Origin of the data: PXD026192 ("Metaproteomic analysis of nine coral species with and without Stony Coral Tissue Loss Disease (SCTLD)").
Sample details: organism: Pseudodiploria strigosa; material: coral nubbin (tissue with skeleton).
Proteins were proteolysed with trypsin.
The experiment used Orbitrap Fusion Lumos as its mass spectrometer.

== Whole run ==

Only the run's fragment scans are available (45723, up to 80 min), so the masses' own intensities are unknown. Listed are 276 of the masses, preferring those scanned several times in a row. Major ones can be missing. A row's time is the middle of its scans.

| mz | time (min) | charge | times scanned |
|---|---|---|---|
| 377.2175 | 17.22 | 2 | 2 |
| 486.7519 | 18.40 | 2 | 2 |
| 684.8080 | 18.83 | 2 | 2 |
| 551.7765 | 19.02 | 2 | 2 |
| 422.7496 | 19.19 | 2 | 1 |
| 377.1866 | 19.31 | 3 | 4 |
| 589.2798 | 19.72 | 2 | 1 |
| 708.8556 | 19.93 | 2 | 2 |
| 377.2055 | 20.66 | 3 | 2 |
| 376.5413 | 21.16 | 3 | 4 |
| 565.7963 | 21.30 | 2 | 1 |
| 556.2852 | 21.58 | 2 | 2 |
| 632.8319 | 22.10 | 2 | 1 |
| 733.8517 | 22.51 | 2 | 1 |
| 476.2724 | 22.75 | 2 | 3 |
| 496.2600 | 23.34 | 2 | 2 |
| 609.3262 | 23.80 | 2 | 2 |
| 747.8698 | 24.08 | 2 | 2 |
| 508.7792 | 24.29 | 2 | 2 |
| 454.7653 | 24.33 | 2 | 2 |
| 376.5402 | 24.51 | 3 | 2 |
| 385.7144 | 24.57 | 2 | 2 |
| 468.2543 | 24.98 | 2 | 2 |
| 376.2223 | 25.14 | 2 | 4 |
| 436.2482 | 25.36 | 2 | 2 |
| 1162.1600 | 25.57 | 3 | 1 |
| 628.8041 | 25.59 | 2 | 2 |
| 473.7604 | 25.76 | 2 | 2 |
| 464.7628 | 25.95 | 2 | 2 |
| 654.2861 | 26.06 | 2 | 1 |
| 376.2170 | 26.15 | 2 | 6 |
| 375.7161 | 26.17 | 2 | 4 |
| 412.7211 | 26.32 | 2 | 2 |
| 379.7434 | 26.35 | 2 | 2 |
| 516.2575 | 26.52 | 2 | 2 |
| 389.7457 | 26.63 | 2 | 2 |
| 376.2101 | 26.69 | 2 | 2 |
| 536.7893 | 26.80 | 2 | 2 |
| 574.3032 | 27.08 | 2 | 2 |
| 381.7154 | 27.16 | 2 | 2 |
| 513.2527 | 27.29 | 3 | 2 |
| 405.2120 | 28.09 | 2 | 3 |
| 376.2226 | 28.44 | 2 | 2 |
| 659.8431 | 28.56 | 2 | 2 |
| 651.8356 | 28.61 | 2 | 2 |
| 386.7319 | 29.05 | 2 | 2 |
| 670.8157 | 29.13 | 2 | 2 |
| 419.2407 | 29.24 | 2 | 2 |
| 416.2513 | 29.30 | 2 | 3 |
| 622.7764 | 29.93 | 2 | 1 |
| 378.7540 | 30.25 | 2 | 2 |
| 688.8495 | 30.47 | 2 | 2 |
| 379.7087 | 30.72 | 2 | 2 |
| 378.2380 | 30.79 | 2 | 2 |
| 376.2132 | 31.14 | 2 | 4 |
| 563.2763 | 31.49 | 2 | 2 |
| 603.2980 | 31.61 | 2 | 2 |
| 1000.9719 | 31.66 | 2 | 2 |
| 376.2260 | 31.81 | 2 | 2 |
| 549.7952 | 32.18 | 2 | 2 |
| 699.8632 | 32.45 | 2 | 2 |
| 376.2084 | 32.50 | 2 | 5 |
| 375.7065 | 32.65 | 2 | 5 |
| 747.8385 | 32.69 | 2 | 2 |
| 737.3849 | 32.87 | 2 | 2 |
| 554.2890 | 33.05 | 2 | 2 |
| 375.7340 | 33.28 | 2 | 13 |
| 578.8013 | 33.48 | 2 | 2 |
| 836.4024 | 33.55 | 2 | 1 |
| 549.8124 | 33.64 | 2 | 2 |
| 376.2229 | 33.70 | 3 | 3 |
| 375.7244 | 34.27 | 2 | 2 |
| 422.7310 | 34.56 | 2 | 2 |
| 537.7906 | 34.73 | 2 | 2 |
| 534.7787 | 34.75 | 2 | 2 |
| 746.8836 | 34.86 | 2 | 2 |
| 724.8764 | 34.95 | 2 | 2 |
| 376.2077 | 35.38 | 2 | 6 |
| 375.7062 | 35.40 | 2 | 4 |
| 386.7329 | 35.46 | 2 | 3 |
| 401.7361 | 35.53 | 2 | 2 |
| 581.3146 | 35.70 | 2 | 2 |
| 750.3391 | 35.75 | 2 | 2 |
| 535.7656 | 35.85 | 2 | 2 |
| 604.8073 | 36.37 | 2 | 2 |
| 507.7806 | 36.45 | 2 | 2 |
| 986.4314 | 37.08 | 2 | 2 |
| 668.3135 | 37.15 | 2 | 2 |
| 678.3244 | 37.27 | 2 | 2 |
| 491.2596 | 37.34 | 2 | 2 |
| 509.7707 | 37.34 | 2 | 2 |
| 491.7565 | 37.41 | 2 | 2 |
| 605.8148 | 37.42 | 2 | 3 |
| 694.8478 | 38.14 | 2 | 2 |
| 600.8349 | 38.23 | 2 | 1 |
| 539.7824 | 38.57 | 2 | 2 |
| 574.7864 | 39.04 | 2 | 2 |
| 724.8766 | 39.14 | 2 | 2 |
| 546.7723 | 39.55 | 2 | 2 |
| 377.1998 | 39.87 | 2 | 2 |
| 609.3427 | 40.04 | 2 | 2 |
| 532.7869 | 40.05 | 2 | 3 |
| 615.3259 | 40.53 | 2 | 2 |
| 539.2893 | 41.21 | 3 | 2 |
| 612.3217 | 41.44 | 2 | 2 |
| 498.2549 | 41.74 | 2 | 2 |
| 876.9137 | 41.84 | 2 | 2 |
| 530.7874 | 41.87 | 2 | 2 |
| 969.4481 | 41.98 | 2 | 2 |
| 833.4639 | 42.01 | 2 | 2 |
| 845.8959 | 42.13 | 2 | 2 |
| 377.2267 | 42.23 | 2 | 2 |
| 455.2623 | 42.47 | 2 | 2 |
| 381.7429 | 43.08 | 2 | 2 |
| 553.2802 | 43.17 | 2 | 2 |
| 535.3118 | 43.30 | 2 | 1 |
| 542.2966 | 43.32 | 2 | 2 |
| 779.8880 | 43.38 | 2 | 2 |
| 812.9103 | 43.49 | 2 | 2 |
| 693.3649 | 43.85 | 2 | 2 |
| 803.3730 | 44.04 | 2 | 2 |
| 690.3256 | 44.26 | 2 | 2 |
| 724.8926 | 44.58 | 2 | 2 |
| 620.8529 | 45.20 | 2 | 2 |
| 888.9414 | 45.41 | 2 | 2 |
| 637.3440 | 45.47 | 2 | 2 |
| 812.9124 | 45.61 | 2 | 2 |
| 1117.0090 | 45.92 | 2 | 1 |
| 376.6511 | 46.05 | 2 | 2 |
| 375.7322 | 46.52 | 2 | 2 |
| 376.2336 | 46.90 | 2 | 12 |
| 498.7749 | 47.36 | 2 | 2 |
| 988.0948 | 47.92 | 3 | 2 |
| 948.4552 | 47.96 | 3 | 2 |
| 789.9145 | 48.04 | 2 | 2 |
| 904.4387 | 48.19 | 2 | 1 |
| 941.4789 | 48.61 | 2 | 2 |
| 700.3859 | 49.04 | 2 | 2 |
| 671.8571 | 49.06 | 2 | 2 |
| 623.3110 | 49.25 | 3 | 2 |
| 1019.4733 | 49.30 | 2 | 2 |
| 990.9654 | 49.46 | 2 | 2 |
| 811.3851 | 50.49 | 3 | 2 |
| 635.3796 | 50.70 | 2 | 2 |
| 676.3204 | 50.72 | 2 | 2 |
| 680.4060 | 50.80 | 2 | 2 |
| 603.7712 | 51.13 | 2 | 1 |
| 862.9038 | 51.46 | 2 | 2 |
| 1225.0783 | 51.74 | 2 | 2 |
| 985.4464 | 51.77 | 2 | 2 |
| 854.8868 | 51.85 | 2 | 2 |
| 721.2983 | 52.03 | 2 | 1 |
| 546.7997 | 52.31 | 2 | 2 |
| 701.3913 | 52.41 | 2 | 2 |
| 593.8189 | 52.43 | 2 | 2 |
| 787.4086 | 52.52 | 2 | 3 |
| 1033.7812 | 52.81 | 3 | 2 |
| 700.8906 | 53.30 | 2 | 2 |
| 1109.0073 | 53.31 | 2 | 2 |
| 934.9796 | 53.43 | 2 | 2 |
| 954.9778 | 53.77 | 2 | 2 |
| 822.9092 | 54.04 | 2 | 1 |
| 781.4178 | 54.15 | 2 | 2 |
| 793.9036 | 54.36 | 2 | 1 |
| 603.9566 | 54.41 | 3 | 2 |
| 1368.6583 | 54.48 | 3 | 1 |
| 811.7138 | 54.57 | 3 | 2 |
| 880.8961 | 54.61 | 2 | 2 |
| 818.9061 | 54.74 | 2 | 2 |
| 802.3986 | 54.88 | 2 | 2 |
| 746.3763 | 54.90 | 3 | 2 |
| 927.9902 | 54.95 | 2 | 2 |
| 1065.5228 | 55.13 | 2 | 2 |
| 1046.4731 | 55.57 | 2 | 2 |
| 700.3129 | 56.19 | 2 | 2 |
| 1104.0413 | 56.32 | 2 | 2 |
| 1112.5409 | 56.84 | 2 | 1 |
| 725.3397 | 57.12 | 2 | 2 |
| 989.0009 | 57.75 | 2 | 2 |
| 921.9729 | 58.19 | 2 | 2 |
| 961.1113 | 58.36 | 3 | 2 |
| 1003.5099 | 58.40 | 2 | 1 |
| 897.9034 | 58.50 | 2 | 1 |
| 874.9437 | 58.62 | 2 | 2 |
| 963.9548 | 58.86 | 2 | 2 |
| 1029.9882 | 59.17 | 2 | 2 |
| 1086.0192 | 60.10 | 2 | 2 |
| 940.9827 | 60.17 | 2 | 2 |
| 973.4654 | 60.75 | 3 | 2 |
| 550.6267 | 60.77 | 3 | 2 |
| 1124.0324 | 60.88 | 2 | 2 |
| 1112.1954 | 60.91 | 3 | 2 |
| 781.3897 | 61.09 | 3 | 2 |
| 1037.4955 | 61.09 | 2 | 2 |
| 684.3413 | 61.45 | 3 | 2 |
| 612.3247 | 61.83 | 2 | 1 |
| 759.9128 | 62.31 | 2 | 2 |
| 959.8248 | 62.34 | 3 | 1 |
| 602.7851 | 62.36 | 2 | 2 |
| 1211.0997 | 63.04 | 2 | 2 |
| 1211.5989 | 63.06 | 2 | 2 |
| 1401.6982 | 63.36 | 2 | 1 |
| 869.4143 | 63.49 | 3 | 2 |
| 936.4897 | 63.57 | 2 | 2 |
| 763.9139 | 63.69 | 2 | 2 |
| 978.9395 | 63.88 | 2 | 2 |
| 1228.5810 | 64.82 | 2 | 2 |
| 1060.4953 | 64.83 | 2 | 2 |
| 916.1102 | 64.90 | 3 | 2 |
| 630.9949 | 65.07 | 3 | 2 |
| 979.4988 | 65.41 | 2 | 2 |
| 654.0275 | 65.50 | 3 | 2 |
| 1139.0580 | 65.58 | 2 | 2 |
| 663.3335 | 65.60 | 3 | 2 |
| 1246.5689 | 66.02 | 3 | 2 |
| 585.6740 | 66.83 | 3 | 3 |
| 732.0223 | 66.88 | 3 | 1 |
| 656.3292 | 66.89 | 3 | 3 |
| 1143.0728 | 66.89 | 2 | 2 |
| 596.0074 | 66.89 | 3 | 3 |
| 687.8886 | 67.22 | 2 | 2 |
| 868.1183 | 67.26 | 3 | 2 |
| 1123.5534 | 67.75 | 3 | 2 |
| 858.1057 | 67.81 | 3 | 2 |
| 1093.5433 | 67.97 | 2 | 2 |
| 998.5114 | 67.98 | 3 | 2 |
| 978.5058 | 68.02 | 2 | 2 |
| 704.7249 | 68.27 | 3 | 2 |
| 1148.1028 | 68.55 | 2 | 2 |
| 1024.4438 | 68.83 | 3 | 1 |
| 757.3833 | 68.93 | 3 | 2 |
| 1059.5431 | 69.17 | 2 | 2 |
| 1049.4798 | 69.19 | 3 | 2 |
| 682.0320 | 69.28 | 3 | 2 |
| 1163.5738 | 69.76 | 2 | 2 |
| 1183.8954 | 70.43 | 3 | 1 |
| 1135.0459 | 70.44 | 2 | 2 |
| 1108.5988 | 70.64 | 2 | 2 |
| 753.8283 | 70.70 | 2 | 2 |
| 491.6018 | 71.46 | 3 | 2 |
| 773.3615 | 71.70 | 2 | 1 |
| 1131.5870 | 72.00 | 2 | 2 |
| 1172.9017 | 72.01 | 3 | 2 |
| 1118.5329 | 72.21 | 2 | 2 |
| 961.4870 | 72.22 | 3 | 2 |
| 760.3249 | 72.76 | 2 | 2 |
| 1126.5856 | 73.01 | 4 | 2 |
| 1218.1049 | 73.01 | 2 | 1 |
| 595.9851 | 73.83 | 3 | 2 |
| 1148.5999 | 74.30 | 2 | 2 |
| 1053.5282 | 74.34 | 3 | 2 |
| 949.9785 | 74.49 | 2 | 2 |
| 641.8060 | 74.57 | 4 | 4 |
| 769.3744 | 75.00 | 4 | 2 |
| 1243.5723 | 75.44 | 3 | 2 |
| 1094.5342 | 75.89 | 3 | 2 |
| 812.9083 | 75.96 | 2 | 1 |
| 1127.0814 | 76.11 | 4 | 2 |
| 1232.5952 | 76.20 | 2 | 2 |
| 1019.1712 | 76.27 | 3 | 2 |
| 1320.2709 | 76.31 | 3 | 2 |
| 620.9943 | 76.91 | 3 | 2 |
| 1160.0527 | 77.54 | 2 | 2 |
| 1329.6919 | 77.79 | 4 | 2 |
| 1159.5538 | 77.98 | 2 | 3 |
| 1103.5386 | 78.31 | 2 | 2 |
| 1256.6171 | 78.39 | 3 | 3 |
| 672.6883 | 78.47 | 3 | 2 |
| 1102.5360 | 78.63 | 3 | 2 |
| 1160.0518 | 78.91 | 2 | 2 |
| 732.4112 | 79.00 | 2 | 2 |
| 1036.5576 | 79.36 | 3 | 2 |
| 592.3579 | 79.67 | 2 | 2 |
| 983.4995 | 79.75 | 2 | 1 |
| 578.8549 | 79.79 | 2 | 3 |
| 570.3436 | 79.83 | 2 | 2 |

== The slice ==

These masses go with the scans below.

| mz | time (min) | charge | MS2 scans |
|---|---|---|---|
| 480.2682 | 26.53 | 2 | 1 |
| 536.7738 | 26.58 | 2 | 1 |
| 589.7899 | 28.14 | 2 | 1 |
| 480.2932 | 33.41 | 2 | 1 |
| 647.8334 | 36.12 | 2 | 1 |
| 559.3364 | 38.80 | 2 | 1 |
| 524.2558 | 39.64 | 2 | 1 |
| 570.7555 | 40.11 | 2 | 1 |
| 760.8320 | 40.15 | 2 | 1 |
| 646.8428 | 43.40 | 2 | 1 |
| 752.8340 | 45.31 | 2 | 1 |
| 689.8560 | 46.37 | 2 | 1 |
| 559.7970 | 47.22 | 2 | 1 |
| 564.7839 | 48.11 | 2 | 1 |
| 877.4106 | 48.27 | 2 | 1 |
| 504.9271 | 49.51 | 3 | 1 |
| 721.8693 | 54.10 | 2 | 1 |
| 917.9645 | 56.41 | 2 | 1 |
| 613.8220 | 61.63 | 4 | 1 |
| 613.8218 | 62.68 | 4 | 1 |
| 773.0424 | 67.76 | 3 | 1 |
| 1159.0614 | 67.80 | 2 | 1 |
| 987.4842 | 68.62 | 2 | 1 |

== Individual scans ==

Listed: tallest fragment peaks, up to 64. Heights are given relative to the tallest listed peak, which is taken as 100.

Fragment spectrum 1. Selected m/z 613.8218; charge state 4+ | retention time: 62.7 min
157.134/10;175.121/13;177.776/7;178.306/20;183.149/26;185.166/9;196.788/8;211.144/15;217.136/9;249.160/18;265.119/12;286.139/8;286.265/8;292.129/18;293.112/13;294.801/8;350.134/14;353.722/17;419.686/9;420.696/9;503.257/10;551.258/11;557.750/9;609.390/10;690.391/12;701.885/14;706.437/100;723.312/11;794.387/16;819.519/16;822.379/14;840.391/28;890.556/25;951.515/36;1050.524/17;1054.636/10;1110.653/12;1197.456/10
Fragment assignments: y1 175.121 | internal-PI-CO 183.149 | internal-PI 211.144 | internal-YE-CO 265.119 | internal-GYA 292.129 | internal-YE 293.112 | internal-YEG 350.134 | y6(2+) 353.722 | b9(2+) 420.696 | y5 609.390 | y12(2+) 701.885 | y6 706.437 | b8-H2O 723.312 | y7 819.519 | b9-H2O 822.379 | b9 840.391 | y8 890.556 | b11 1050.524 | y10 1110.653
Possible identities:
1. SGDGVSHTVPIYEGYALPHAIIR	0.45
2. SGDGVSHTVPIYEGYALPHAILR	0.45

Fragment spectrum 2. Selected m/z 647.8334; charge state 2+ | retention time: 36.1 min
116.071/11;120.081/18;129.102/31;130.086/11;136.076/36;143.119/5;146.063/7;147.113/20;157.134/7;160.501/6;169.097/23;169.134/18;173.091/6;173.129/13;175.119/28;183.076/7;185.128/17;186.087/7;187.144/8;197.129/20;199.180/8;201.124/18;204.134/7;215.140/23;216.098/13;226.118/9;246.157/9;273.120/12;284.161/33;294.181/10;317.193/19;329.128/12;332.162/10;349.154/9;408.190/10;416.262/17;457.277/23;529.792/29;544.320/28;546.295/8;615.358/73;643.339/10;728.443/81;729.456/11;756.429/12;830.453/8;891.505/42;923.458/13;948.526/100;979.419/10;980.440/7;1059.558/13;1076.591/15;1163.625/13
Fragment assignments: imm. Y 136.076 | internal-LA-CO 157.134 | y1 175.119 | internal-LA 185.128 | internal-QG 186.087 | internal-SQ 216.098 | y2 246.157 | internal-SQG 273.120 | y3 317.193 | b3-H2O 329.128 | internal-QGY 349.154 | y4 416.262 | y5 544.320 | y6 615.358 | y7 728.443 | y8 891.505 | y9 948.526 | y10-NH3 1059.558 | y10 1076.591 | y11 1163.625
Possible identities:
1. MSQGYLAQVAAR	0.50
2. MSQGYIAQVAAR	0.50

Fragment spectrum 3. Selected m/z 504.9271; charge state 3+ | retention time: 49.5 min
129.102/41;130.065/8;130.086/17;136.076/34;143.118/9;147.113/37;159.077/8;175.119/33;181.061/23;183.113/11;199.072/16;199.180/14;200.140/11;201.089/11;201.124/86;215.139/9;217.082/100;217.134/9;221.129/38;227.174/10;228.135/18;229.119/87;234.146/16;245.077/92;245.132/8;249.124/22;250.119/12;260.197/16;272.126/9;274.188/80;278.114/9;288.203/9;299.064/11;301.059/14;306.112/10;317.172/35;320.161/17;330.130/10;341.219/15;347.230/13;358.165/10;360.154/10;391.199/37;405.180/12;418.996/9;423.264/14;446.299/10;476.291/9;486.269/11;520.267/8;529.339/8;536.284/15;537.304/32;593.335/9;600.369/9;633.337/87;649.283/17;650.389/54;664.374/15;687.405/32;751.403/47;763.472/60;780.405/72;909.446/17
Fragment assignments: y1-H2O 129.102 | y1-NH3 130.086 | y1 147.113 | y4-NH3(2+) 215.139 | a2 221.129 | y2 234.146 | b2 249.124 | b3 320.161 | y3 347.230 | b4 391.199 | y4 446.299 | y5-CH4SO 529.339 | y5 593.335 | y6-CH4SO 600.369 | b6 649.283 | y6 664.374 | y7-CH4SO 687.405 | y7 751.403
Possible identities:
1. TFAAEEISAM[+15.9949]VLSK	0.99

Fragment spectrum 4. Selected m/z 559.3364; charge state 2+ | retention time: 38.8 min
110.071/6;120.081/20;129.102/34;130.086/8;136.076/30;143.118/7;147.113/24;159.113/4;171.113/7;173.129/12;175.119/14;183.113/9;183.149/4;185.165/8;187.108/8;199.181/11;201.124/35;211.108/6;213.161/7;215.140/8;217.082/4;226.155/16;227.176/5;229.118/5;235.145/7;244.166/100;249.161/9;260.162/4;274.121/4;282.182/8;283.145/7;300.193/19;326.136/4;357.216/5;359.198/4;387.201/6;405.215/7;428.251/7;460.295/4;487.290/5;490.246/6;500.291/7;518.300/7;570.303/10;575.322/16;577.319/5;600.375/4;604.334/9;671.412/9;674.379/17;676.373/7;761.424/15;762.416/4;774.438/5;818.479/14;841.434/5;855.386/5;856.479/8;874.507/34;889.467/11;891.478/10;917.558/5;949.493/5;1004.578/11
Fragment assignments: imm. F 120.081 | y1-H2O 129.102 | y1-NH3 130.086 | internal-VA-CO 143.118 | y1 147.113 | internal-VA 171.113 | a2 173.129 | b2-H2O 183.113 | internal-IV-CO 185.165 | b2 201.124 | internal-IV 213.161 | y2-H2O 226.155 | y2 244.166 | b3-H2O 282.182 | b3 300.193 | internal-LKD 357.216 | y3 359.198 | internal-AFLK 460.295 | y4 487.290 | b5-H2O 500.291 | b5 518.300 | y5 600.375 | y7 818.479 | b8 874.507 | y8 917.558
Possible identities:
1. SIVAFLKDPK	0.95

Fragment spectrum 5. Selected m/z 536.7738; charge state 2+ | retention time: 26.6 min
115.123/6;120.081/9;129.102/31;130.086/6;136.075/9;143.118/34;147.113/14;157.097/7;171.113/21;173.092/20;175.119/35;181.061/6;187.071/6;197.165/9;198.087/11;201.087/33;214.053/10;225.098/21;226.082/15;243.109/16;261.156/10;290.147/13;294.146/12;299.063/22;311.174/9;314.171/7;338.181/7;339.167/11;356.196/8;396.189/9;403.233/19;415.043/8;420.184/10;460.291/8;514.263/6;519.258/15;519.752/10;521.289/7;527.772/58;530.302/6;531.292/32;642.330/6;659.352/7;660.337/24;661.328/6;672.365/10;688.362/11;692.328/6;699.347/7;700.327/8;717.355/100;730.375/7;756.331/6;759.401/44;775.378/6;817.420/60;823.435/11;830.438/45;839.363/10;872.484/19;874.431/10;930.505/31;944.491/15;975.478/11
Fragment assignments: internal-LG-CO 143.118 | internal-LG 171.113 | y1 175.119 | internal-GE 187.071 | b2-H2O 225.098 | b2-NH3 226.082 | b2 243.109 | y2 290.147 | b3-H2O 338.181 | b3-NH3 339.167 | b3 356.196 | b4-NH3 396.189 | y3 403.233 | y4-NH3 514.263 | p-H2O(2+) 527.772 | y4 531.292 | y5-H2O 642.330 | y5 660.337 | y6-H2O 699.347 | y6-NH3 700.327 | y6 717.355 | y7 830.438 | y8 944.491
Possible identities:
1. QNLGEQLDR	0.99

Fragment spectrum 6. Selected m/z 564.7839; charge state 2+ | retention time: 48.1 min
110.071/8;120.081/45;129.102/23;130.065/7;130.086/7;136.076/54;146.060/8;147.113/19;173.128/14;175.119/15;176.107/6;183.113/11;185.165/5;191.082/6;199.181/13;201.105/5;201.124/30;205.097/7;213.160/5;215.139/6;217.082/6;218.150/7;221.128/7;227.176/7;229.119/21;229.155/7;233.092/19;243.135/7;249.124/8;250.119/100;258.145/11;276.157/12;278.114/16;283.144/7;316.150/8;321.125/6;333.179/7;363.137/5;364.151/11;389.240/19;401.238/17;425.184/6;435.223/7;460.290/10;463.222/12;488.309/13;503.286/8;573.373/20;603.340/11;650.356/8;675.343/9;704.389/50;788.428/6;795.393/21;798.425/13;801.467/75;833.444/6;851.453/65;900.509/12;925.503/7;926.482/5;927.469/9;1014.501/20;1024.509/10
Fragment assignments: imm. F 120.081 | y1-H2O 129.102 | y1-NH3 130.086 | imm. Y 136.076 | y1 147.113 | internal-VL-CO 185.165 | internal-VL 213.160 | internal-LE-CO 215.139 | internal-TD 217.082 | internal-FT-CO 221.128 | internal-LE 243.135 | internal-FT 249.124 | a2 250.119 | y2-H2O 258.145 | y2 276.157 | b2 278.114 | internal-TDV 316.150 | internal-FTD 364.151 | y3 389.240 | b3 425.184 | internal-FTDV 463.222 | y4 488.309 | y5 603.340 | y6 704.389 | y7-H2O 833.444 | y7 851.453
Possible identities:
1. NYFTDVLEK	0.99

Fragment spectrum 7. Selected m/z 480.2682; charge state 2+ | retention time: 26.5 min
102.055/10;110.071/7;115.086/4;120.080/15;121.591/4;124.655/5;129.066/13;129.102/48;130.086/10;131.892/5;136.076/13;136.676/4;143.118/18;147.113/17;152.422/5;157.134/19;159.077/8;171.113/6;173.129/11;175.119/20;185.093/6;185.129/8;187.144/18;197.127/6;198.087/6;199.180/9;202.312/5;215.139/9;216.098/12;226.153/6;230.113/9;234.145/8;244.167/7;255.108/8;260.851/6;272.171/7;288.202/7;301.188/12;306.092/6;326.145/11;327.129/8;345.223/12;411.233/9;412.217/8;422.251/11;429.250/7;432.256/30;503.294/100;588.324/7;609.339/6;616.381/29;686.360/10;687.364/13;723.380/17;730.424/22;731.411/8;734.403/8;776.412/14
Fragment assignments: b2 129.066 | y1 175.119 | internal-ASG-H2O 198.087 | internal-ASG 216.098 | b3 230.113 | y2 288.202 | b4-H2O 326.145 | b4-NH3 327.129 | y3 345.223 | y4 432.256 | y5 503.294 | y6 616.381 | y7 730.424
Possible identities:
1. AGTNIASGLR	0.99

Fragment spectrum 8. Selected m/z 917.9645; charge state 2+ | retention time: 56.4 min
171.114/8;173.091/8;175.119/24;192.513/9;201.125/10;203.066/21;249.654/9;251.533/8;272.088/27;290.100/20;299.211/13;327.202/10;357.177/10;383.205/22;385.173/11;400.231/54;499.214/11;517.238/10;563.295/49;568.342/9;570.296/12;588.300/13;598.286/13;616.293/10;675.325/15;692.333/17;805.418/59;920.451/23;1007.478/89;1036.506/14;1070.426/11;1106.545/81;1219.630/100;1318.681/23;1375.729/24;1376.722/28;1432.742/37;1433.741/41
Fragment assignments: internal-LG 171.114 | y1 175.119 | internal-SL 201.125 | b2 203.066 | b3-H2O 272.088 | b3 290.100 | internal-LGGV 327.202 | y3-NH3 383.205 | b4-H2O 385.173 | y3 400.231 | b6-H2O 499.214 | y4 563.295 | a7 588.300 | b7-H2O 598.286 | b7 616.293 | y5 692.333 | y6 805.418 | y7 920.451 | y8 1007.478 | y10 1219.630 | y11 1318.681 | y12 1375.729 | y12 M+1 1376.722 | y13 1432.742 | y13 M+1 1433.741
Possible identities:
1. SDSLGGVVISDLEYPQR	0.90
2. SDSLGGVIVSDLEYPQR	0.05

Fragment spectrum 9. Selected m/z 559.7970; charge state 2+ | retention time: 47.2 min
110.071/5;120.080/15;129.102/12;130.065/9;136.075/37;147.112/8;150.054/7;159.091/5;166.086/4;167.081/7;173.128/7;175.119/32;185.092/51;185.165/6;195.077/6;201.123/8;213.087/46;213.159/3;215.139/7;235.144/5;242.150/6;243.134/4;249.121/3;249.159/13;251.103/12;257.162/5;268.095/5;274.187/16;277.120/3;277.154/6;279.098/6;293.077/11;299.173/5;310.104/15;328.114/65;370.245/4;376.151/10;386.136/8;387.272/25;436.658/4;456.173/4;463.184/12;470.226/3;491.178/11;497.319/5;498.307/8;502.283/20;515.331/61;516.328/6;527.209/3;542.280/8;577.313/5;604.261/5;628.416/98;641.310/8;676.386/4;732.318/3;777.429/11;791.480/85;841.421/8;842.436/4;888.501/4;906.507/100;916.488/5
Fragment assignments: imm. Y 136.075 | y1 175.119 | a2 185.092 | internal-IV-CO 185.165 | b2-H2O 195.077 | b2 213.087 | internal-IV 213.159 | internal-LQ 242.150 | internal-YL-CO 249.159 | internal-DY-CO 251.103 | y2-NH3 257.162 | y2 274.187 | internal-YL 277.154 | internal-DY 279.098 | b3-H2O 310.104 | b3 328.114 | y3-NH3 370.245 | internal-PDY 376.151 | y3 387.272 | a4 463.184 | b4 491.178 | y4-H2O 497.319 | y4-NH3 498.307 | y8(2+) 502.283 | y4 515.331 | b5 604.261 | y5 628.416 | b6 732.318 | y6 791.480 | y7-H2O 888.501 | y7 906.507
Possible identities:
1. DPDYLQIVR	0.99

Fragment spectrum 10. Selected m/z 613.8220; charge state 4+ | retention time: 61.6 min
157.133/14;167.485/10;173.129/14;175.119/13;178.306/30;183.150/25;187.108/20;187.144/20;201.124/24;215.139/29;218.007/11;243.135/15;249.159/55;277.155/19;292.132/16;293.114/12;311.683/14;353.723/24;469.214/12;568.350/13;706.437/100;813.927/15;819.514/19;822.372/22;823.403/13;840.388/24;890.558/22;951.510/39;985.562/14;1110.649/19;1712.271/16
Fragment assignments: y1 175.119 | internal-GYA 292.132 | y6(2+) 353.723 | b10(2+) 469.214 | y6 706.437 | y7 819.514 | b9-H2O 822.372 | b9 840.388 | y8 890.558 | y10 1110.649
Possible identities:
1. SGDGVSHTVPIYEGYALPHAIIR	0.45
2. SGDGVSHTVPIYEGYALPHAILR	0.45

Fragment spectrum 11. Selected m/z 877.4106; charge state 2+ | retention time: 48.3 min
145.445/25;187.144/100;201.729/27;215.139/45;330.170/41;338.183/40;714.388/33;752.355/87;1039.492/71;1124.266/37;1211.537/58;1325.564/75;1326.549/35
Fragment assignments: a2 187.144 | b2 215.139 | b3 330.170 | y2 338.183 | y6 752.355 | y9 1039.492 | y11 1211.537 | y12 1325.564
Possible identities:
1. TIDVNGDGMVGLDEYR	0.90

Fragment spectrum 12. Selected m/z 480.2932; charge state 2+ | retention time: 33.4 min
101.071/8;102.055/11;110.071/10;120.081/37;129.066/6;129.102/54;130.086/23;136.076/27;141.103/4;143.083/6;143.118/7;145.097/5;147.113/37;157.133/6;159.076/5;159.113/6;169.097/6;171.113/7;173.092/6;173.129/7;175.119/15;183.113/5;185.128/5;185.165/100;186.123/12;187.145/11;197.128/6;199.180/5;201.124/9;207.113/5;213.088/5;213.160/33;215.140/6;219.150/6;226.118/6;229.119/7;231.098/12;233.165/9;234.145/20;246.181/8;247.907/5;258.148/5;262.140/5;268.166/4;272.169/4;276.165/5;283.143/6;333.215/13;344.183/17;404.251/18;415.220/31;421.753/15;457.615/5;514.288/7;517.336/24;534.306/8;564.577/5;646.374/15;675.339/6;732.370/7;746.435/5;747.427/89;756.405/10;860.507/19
Fragment assignments: imm. E 102.055 | y1-H2O 129.102 | y1-NH3 130.086 | internal-AV-CO 143.118 | y1 147.113 | internal-LA-CO 157.133 | internal-AV 171.113 | internal-LA 185.128 | a2 185.165 | internal-LT-CO 187.145 | internal-LT-H2O 197.128 | internal-TE-H2O 213.088 | b2 213.160 | internal-LT 215.140 | internal-TE 231.098 | y2 234.145 | y3 333.215 | internal-LTE 344.183 | y4 404.251 | internal-TELA 415.220 | y8-H2O(2+) 421.753 | y5 517.336 | y6 646.374 | y7 747.427 | y8 860.507
Possible identities:
1. VLTELAVSK	0.99

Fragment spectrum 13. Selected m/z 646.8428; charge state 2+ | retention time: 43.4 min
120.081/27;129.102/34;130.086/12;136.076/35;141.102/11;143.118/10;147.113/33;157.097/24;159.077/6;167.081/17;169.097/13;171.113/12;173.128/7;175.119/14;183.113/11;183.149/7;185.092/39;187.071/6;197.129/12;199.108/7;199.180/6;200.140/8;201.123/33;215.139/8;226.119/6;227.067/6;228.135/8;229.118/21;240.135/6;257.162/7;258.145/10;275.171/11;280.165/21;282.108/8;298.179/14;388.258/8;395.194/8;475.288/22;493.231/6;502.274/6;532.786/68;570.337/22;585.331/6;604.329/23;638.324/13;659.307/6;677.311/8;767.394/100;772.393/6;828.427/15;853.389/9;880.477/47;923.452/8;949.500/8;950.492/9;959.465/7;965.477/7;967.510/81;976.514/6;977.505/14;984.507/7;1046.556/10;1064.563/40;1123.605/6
Fragment assignments: y1-H2O 129.102 | y1-NH3 130.086 | imm. Y 136.076 | y1 147.113 | internal-PS-CO 157.097 | internal-PS-H2O 167.081 | internal-PS 185.092 | a2 201.123 | b2 229.118 | y2-H2O 257.162 | y2-NH3 258.145 | y2 275.171 | a3 298.179 | y3 388.258 | b4-H2O 395.194 | y4 475.288 | internal-SIYE 493.231 | y9(2+) 532.786 | y5 604.329 | p-NH3(2+) 638.324 | internal-PSIYES 677.311 | y6 767.394 | y7 880.477 | y8-H2O 949.500 | y8-NH3 950.492 | y8 967.510 | y9-H2O 1046.556 | y9 1064.563
Possible identities:
1. LDPSIYESLQK	0.99

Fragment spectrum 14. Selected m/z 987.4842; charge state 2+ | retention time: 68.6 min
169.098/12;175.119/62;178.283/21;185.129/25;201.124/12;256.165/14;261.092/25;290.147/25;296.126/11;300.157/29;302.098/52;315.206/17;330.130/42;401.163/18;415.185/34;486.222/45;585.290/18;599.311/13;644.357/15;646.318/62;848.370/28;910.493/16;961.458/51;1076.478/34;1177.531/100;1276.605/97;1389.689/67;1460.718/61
Fragment assignments: y1 175.119 | internal-AL 185.129 | internal-VT 201.124 | internal-ALA 256.165 | y2 290.147 | internal-DAL 300.157 | internal-DDA 302.098 | b3 330.130 | b4 401.163 | internal-DDAL 415.185 | b6 585.290 | y5 646.318 | y7 848.370 | y8 961.458 | y9 1076.478 | y10 1177.531 | y11 1276.605 | y12 1389.689 | y13 1460.718
Possible identities:
1. VDDALALVTDLSDNLEDR	0.90

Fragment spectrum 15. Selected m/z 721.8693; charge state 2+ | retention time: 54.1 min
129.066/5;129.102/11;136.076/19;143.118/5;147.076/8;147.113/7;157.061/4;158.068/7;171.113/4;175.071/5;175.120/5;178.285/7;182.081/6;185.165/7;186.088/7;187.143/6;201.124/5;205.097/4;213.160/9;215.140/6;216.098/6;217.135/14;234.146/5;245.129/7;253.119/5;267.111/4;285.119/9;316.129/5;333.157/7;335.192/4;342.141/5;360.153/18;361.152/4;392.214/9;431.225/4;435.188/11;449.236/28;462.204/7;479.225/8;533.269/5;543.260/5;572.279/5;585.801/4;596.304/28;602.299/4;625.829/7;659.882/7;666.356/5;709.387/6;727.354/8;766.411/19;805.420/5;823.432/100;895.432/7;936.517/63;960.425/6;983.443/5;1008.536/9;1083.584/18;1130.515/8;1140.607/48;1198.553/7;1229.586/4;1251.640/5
Fragment assignments: y1-H2O 129.102 | internal-LG-CO 143.118 | a2 147.076 | y1 147.113 | b2-H2O 157.061 | internal-LG 171.113 | b2 175.071 | internal-QG 186.088 | internal-GF 205.097 | internal-SQ 216.098 | y2 234.146 | b3-H2O 285.119 | internal-QGF 333.157 | y3 335.192 | b4-H2O 342.141 | b4 360.153 | y4 392.214 | y5-H2O 431.225 | y5 449.236 | y6 596.304 | b6-H2O 602.299 | y13-H2O(2+) 625.829 | y7 709.387 | y8 766.411 | y9-H2O 805.420 | y9 823.432 | y10 936.517 | y11 1083.584 | y12 1140.607 | y13-NH3 1251.640
Possible identities:
1. SSQGFLGGLFGGTSK	0.99

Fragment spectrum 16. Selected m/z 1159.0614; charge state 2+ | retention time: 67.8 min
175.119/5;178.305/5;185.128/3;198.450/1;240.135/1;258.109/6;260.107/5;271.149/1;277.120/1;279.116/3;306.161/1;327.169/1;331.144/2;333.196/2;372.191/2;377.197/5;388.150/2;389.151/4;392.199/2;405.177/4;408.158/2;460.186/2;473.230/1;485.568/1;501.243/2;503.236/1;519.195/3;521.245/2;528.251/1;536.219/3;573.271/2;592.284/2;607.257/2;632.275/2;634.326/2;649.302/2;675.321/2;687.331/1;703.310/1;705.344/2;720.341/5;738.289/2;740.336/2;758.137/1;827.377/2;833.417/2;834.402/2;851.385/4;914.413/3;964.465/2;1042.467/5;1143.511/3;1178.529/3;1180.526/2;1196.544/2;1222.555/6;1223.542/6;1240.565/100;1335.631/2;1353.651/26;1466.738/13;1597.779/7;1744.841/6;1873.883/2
Fragment assignments: y1 175.119 | b2 185.128 | internal-QE 258.109 | internal-MQ 260.107 | internal-EF 277.120 | internal-FM 279.116 | y2 306.161 | internal-PTGA 327.169 | internal-AMQ 331.144 | y3 377.197 | internal-MQE 389.151 | internal-FML 392.199 | internal-QEF 405.177 | internal-EFM 408.158 | internal-AMQE 460.186 | internal-EFML 521.245 | internal-MQEF 536.219 | b5 573.271 | b6-NH3 703.310 | b6 720.341 | y6 740.336 | y7 827.377 | b7 851.385 | y8 914.413 | b8 964.465 | y10 1042.467 | y11 1143.511 | y12-H2O 1222.555 | y12-NH3 1223.542 | y12 1240.565 | y13-H2O 1335.631 | y13 1353.651 | y14 1466.738 | y15 1597.779 | y16 1744.841 | y17 1873.883
Possible identities:
1. LAMQEFMLLPTGASSFSEAMR	0.99

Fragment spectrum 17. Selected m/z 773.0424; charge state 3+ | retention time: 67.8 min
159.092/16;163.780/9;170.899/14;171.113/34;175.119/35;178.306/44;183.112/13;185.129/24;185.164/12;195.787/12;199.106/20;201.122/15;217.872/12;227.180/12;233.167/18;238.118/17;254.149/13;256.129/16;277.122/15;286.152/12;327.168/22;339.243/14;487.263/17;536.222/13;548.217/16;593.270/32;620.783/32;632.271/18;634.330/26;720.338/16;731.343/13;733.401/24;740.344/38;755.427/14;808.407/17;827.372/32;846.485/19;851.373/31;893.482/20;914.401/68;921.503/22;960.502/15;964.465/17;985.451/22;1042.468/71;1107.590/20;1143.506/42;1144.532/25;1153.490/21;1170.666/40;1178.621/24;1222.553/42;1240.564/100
The same neutral mass as scan 16, at another charge and at about the same time. Recurring here: that scan's b8, y1, y6, y7, y8, y10, y11 and y12.
Fragment assignments: internal-PT-CO 171.113 | y1 175.119 | b2 185.129 | internal-PT 199.106 | internal-PTG-H2O 238.118 | internal-PTG 256.129 | internal-PTGA 327.168 | y5 593.270 | y12(2+) 620.783 | b6 720.338 | y6 740.344 | y7 827.372 | b7 851.373 | y8 914.401 | b8 964.465 | y9 985.451 | y10 1042.468 | y11 1143.506 | y12-H2O 1222.553 | y12 1240.564
Possible identities:
1. LAMQEFMLLPTGASSFSEAMR	0.99

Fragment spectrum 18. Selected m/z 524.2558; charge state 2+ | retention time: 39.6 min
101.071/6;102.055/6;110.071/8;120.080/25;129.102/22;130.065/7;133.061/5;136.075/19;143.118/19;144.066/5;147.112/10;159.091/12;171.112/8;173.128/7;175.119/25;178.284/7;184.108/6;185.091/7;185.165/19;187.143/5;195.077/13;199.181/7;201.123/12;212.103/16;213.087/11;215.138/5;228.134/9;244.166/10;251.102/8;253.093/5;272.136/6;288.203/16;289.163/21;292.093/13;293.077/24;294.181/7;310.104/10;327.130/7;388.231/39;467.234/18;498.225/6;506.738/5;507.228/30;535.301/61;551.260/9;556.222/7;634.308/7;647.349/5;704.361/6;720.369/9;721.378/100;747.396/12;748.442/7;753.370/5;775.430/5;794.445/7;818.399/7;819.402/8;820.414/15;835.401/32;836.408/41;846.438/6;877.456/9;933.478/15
Fragment assignments: imm. F 120.080 | imm. W 159.091 | y1 175.119 | a2 184.108 | internal-PD-CO 185.091 | b2-NH3 195.077 | b2 212.103 | internal-PD 213.087 | y2-NH3 272.136 | y2 289.163 | b3-NH3 310.104 | b3 327.130 | y3 388.231 | y7(2+) 467.234 | y4 535.301 | y5 721.378 | y6-H2O 818.399 | y6 836.408
Possible identities:
1. NPDWFVNR	0.99

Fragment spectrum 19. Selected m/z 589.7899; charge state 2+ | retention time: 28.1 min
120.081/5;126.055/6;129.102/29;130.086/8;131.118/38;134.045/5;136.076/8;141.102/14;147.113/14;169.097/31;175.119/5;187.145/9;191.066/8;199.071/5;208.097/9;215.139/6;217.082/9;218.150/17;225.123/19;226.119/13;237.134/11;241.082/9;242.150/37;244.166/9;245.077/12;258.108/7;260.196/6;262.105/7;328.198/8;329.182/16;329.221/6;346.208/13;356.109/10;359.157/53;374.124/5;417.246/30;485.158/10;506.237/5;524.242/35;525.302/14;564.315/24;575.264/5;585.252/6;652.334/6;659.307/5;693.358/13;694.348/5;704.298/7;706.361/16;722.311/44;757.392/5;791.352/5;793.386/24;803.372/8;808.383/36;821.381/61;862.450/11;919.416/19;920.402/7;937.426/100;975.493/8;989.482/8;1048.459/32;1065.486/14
Fragment assignments: imm. F 120.081 | y1-H2O 129.102 | y1-NH3 130.086 | y1 147.113 | internal-ED-CO 217.082 | y2 218.150 | b2-NH3 225.123 | b2 242.150 | internal-ED 245.077 | internal-QE 258.108 | y3-H2O 328.198 | y3-NH3 329.182 | y3 346.208 | y4 417.246 | y9-H2O(2+) 524.242 | y5 564.315 | y6 693.358 | y7-NH3 791.352 | y7 808.383 | y8-H2O 919.416 | y8-NH3 920.402 | y8 937.426 | y9-NH3 1048.459 | y9 1065.486
Possible identities:
1. IQEDEFAQAK	0.99

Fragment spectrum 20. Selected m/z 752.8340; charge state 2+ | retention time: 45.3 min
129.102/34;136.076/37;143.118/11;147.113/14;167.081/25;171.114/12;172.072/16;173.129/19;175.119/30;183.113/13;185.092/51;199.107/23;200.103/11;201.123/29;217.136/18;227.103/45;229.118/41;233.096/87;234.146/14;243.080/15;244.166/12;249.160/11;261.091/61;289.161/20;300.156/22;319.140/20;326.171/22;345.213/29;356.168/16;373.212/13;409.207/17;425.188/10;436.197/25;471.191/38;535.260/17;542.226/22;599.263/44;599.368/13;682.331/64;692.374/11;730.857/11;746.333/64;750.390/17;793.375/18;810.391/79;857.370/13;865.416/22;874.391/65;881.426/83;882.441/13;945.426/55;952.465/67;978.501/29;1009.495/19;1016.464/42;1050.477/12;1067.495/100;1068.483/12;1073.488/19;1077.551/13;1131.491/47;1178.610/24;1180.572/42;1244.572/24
Fragment assignments: imm. Y 136.076 | y1 175.119 | a2 233.096 | b2-H2O 243.080 | b2 261.091 | y2 289.161 | internal-LDA 300.156 | b3-H2O 356.168 | y3 436.197 | b4-H2O 471.191 | y4-CH4SO 535.260 | b5-H2O 542.226 | y4 599.263 | y5-CH4SO 682.331 | y5 746.333 | y6-CH4SO 810.391 | y6-NH3 857.370 | y6 874.391 | y7-CH4SO 881.426 | y7 945.426 | y8-CH4SO 952.465 | y8 1016.464 | y9-CH4SO 1067.495 | y9 1131.491 | y10-CH4SO 1180.572 | y10 1244.572
Possible identities:
1. EMLDAAQFYM[+15.9949]NR	0.99

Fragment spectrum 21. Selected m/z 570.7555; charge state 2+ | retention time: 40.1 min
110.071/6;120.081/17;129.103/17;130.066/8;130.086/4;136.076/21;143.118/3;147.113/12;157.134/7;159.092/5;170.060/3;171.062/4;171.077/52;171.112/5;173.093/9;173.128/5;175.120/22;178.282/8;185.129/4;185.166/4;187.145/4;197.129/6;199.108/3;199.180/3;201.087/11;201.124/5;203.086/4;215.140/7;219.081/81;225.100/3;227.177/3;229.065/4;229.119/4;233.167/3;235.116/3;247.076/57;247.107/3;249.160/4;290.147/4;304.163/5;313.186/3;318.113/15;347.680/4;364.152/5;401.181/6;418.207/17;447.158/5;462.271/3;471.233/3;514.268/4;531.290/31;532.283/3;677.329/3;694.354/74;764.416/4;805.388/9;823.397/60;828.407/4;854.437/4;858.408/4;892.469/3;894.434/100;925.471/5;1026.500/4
Fragment assignments: imm. Y 136.076 | internal-AE-CO 173.093 | y1 175.120 | internal-AE 201.087 | internal-MA 203.086 | a2 219.081 | b2-H2O 229.065 | b2 247.076 | y2 304.163 | b3 318.113 | y5(2+) 347.680 | internal-AEY 364.152 | y3-NH3 401.181 | y3 418.207 | b4 447.158 | y4-NH3 514.268 | y4 531.290 | y5-NH3 677.329 | y5 694.354 | y6-H2O 805.388 | y6 823.397 | y7 894.434
Possible identities:
1. DMAEYLNER	0.99

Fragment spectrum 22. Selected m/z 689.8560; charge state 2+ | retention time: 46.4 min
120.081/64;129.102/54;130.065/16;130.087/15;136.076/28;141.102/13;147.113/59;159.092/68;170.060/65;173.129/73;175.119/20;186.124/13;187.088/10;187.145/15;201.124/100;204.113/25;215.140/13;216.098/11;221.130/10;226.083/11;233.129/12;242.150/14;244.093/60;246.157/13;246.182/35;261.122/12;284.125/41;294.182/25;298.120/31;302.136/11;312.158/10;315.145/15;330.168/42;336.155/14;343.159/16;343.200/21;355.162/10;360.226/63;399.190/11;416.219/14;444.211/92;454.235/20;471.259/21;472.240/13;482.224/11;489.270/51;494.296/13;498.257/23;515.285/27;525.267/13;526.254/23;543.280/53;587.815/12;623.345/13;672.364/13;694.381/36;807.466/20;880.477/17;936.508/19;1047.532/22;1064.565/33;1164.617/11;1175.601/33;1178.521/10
Fragment assignments: imm. F 120.081 | y1-H2O 129.102 | y1-NH3 130.087 | y1 147.113 | imm. W 159.092 | internal-AET-H2O 284.125 | y2 294.182 | b2-NH3 298.120 | internal-AET 302.136 | internal-ETV-H2O 312.158 | b2 315.145 | internal-ETV 330.168 | y4 494.296 | y10-H2O(2+) 587.815 | y5 623.345 | y6 694.381 | y7 807.466 | y8 936.508 | y9-NH3 1047.532 | y9 1064.565 | y10-NH3 1175.601
Possible identities:
1. WQQEIAETVFK	0.99

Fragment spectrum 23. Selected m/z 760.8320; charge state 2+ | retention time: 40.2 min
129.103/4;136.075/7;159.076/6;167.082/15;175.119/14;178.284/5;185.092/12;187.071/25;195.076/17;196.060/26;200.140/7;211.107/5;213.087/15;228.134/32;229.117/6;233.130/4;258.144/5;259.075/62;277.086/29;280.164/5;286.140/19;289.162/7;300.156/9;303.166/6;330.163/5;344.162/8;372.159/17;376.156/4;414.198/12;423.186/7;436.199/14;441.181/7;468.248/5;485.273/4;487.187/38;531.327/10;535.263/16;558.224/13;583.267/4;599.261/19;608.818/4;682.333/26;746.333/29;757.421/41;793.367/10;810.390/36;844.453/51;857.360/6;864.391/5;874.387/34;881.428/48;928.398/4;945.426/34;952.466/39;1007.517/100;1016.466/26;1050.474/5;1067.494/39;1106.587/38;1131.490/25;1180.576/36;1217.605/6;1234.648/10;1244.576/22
Against scan 20, this peptide measures about 16.00 Da heavier. Recurring here: that scan's y3, y4, y5, y6, y7, y8, y9 and y10. Shifted by that mass: that scan's b2 to 277.086.
Fragment assignments: imm. Y 136.075 | y1 175.119 | b2-CH4SO 213.087 | b2-H2O 259.075 | b2 277.086 | y2 289.162 | internal-LDA 300.156 | b3-H2O 372.159 | internal-M[+15.9949]LD 376.156 | y3 436.199 | b4-H2O 487.187 | y4-CH4SO 535.263 | b5-H2O 558.224 | y4 599.261 | y5-CH4SO 682.333 | y5 746.333 | y6-CH4SO 810.390 | y6-NH3 857.360 | y6 874.387 | y7-CH4SO 881.428 | y7-NH3 928.398 | y7 945.426 | y8-CH4SO 952.466 | y8 1016.466 | y9-CH4SO 1067.494 | y9 1131.490 | y10-CH4SO 1180.576 | y10 1244.576
Possible identities:
1. EM[+15.9949]LDAAQFYM[+15.9949]NR	0.99

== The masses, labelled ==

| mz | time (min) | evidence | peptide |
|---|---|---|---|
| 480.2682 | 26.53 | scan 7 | AGTNIASGLR |
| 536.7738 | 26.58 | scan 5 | QNLGEQLDR |
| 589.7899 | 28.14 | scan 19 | IQEDEFAQAK |
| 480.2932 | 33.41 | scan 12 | VLTELAVSK |
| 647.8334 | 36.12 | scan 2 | MSQGYLAQVAAR (I or L uncertain) |
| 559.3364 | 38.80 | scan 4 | SIVAFLKDPK |
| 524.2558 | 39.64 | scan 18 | NPDWFVNR |
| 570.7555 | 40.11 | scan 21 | DMAEYLNER |
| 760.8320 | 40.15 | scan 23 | EM[+15.9949]LDAAQFYM[+15.9949]NR |
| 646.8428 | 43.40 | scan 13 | LDPSIYESLQK |
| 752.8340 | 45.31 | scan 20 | EMLDAAQFYM[+15.9949]NR |
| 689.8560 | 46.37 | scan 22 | WQQEIAETVFK |
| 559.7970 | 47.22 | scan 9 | DPDYLQIVR |
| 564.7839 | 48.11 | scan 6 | NYFTDVLEK |
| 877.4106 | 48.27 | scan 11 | TIDVNGDGMVGLDEYR |
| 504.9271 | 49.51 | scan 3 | TFAAEEISAM[+15.9949]VLSK |
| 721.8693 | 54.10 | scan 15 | SSQGFLGGLFGGTSK |
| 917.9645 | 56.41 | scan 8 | SDSLGGVVISDLEYPQR |
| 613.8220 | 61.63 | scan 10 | SGDGVSHTVPIYEGYALPHAIIR (I or L uncertain) |
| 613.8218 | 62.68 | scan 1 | SGDGVSHTVPIYEGYALPHAIIR (I or L uncertain) |
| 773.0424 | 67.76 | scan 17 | LAMQEFMLLPTGASSFSEAMR |
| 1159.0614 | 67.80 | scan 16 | LAMQEFMLLPTGASSFSEAMR |
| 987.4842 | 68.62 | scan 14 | VDDALALVTDLSDNLEDR |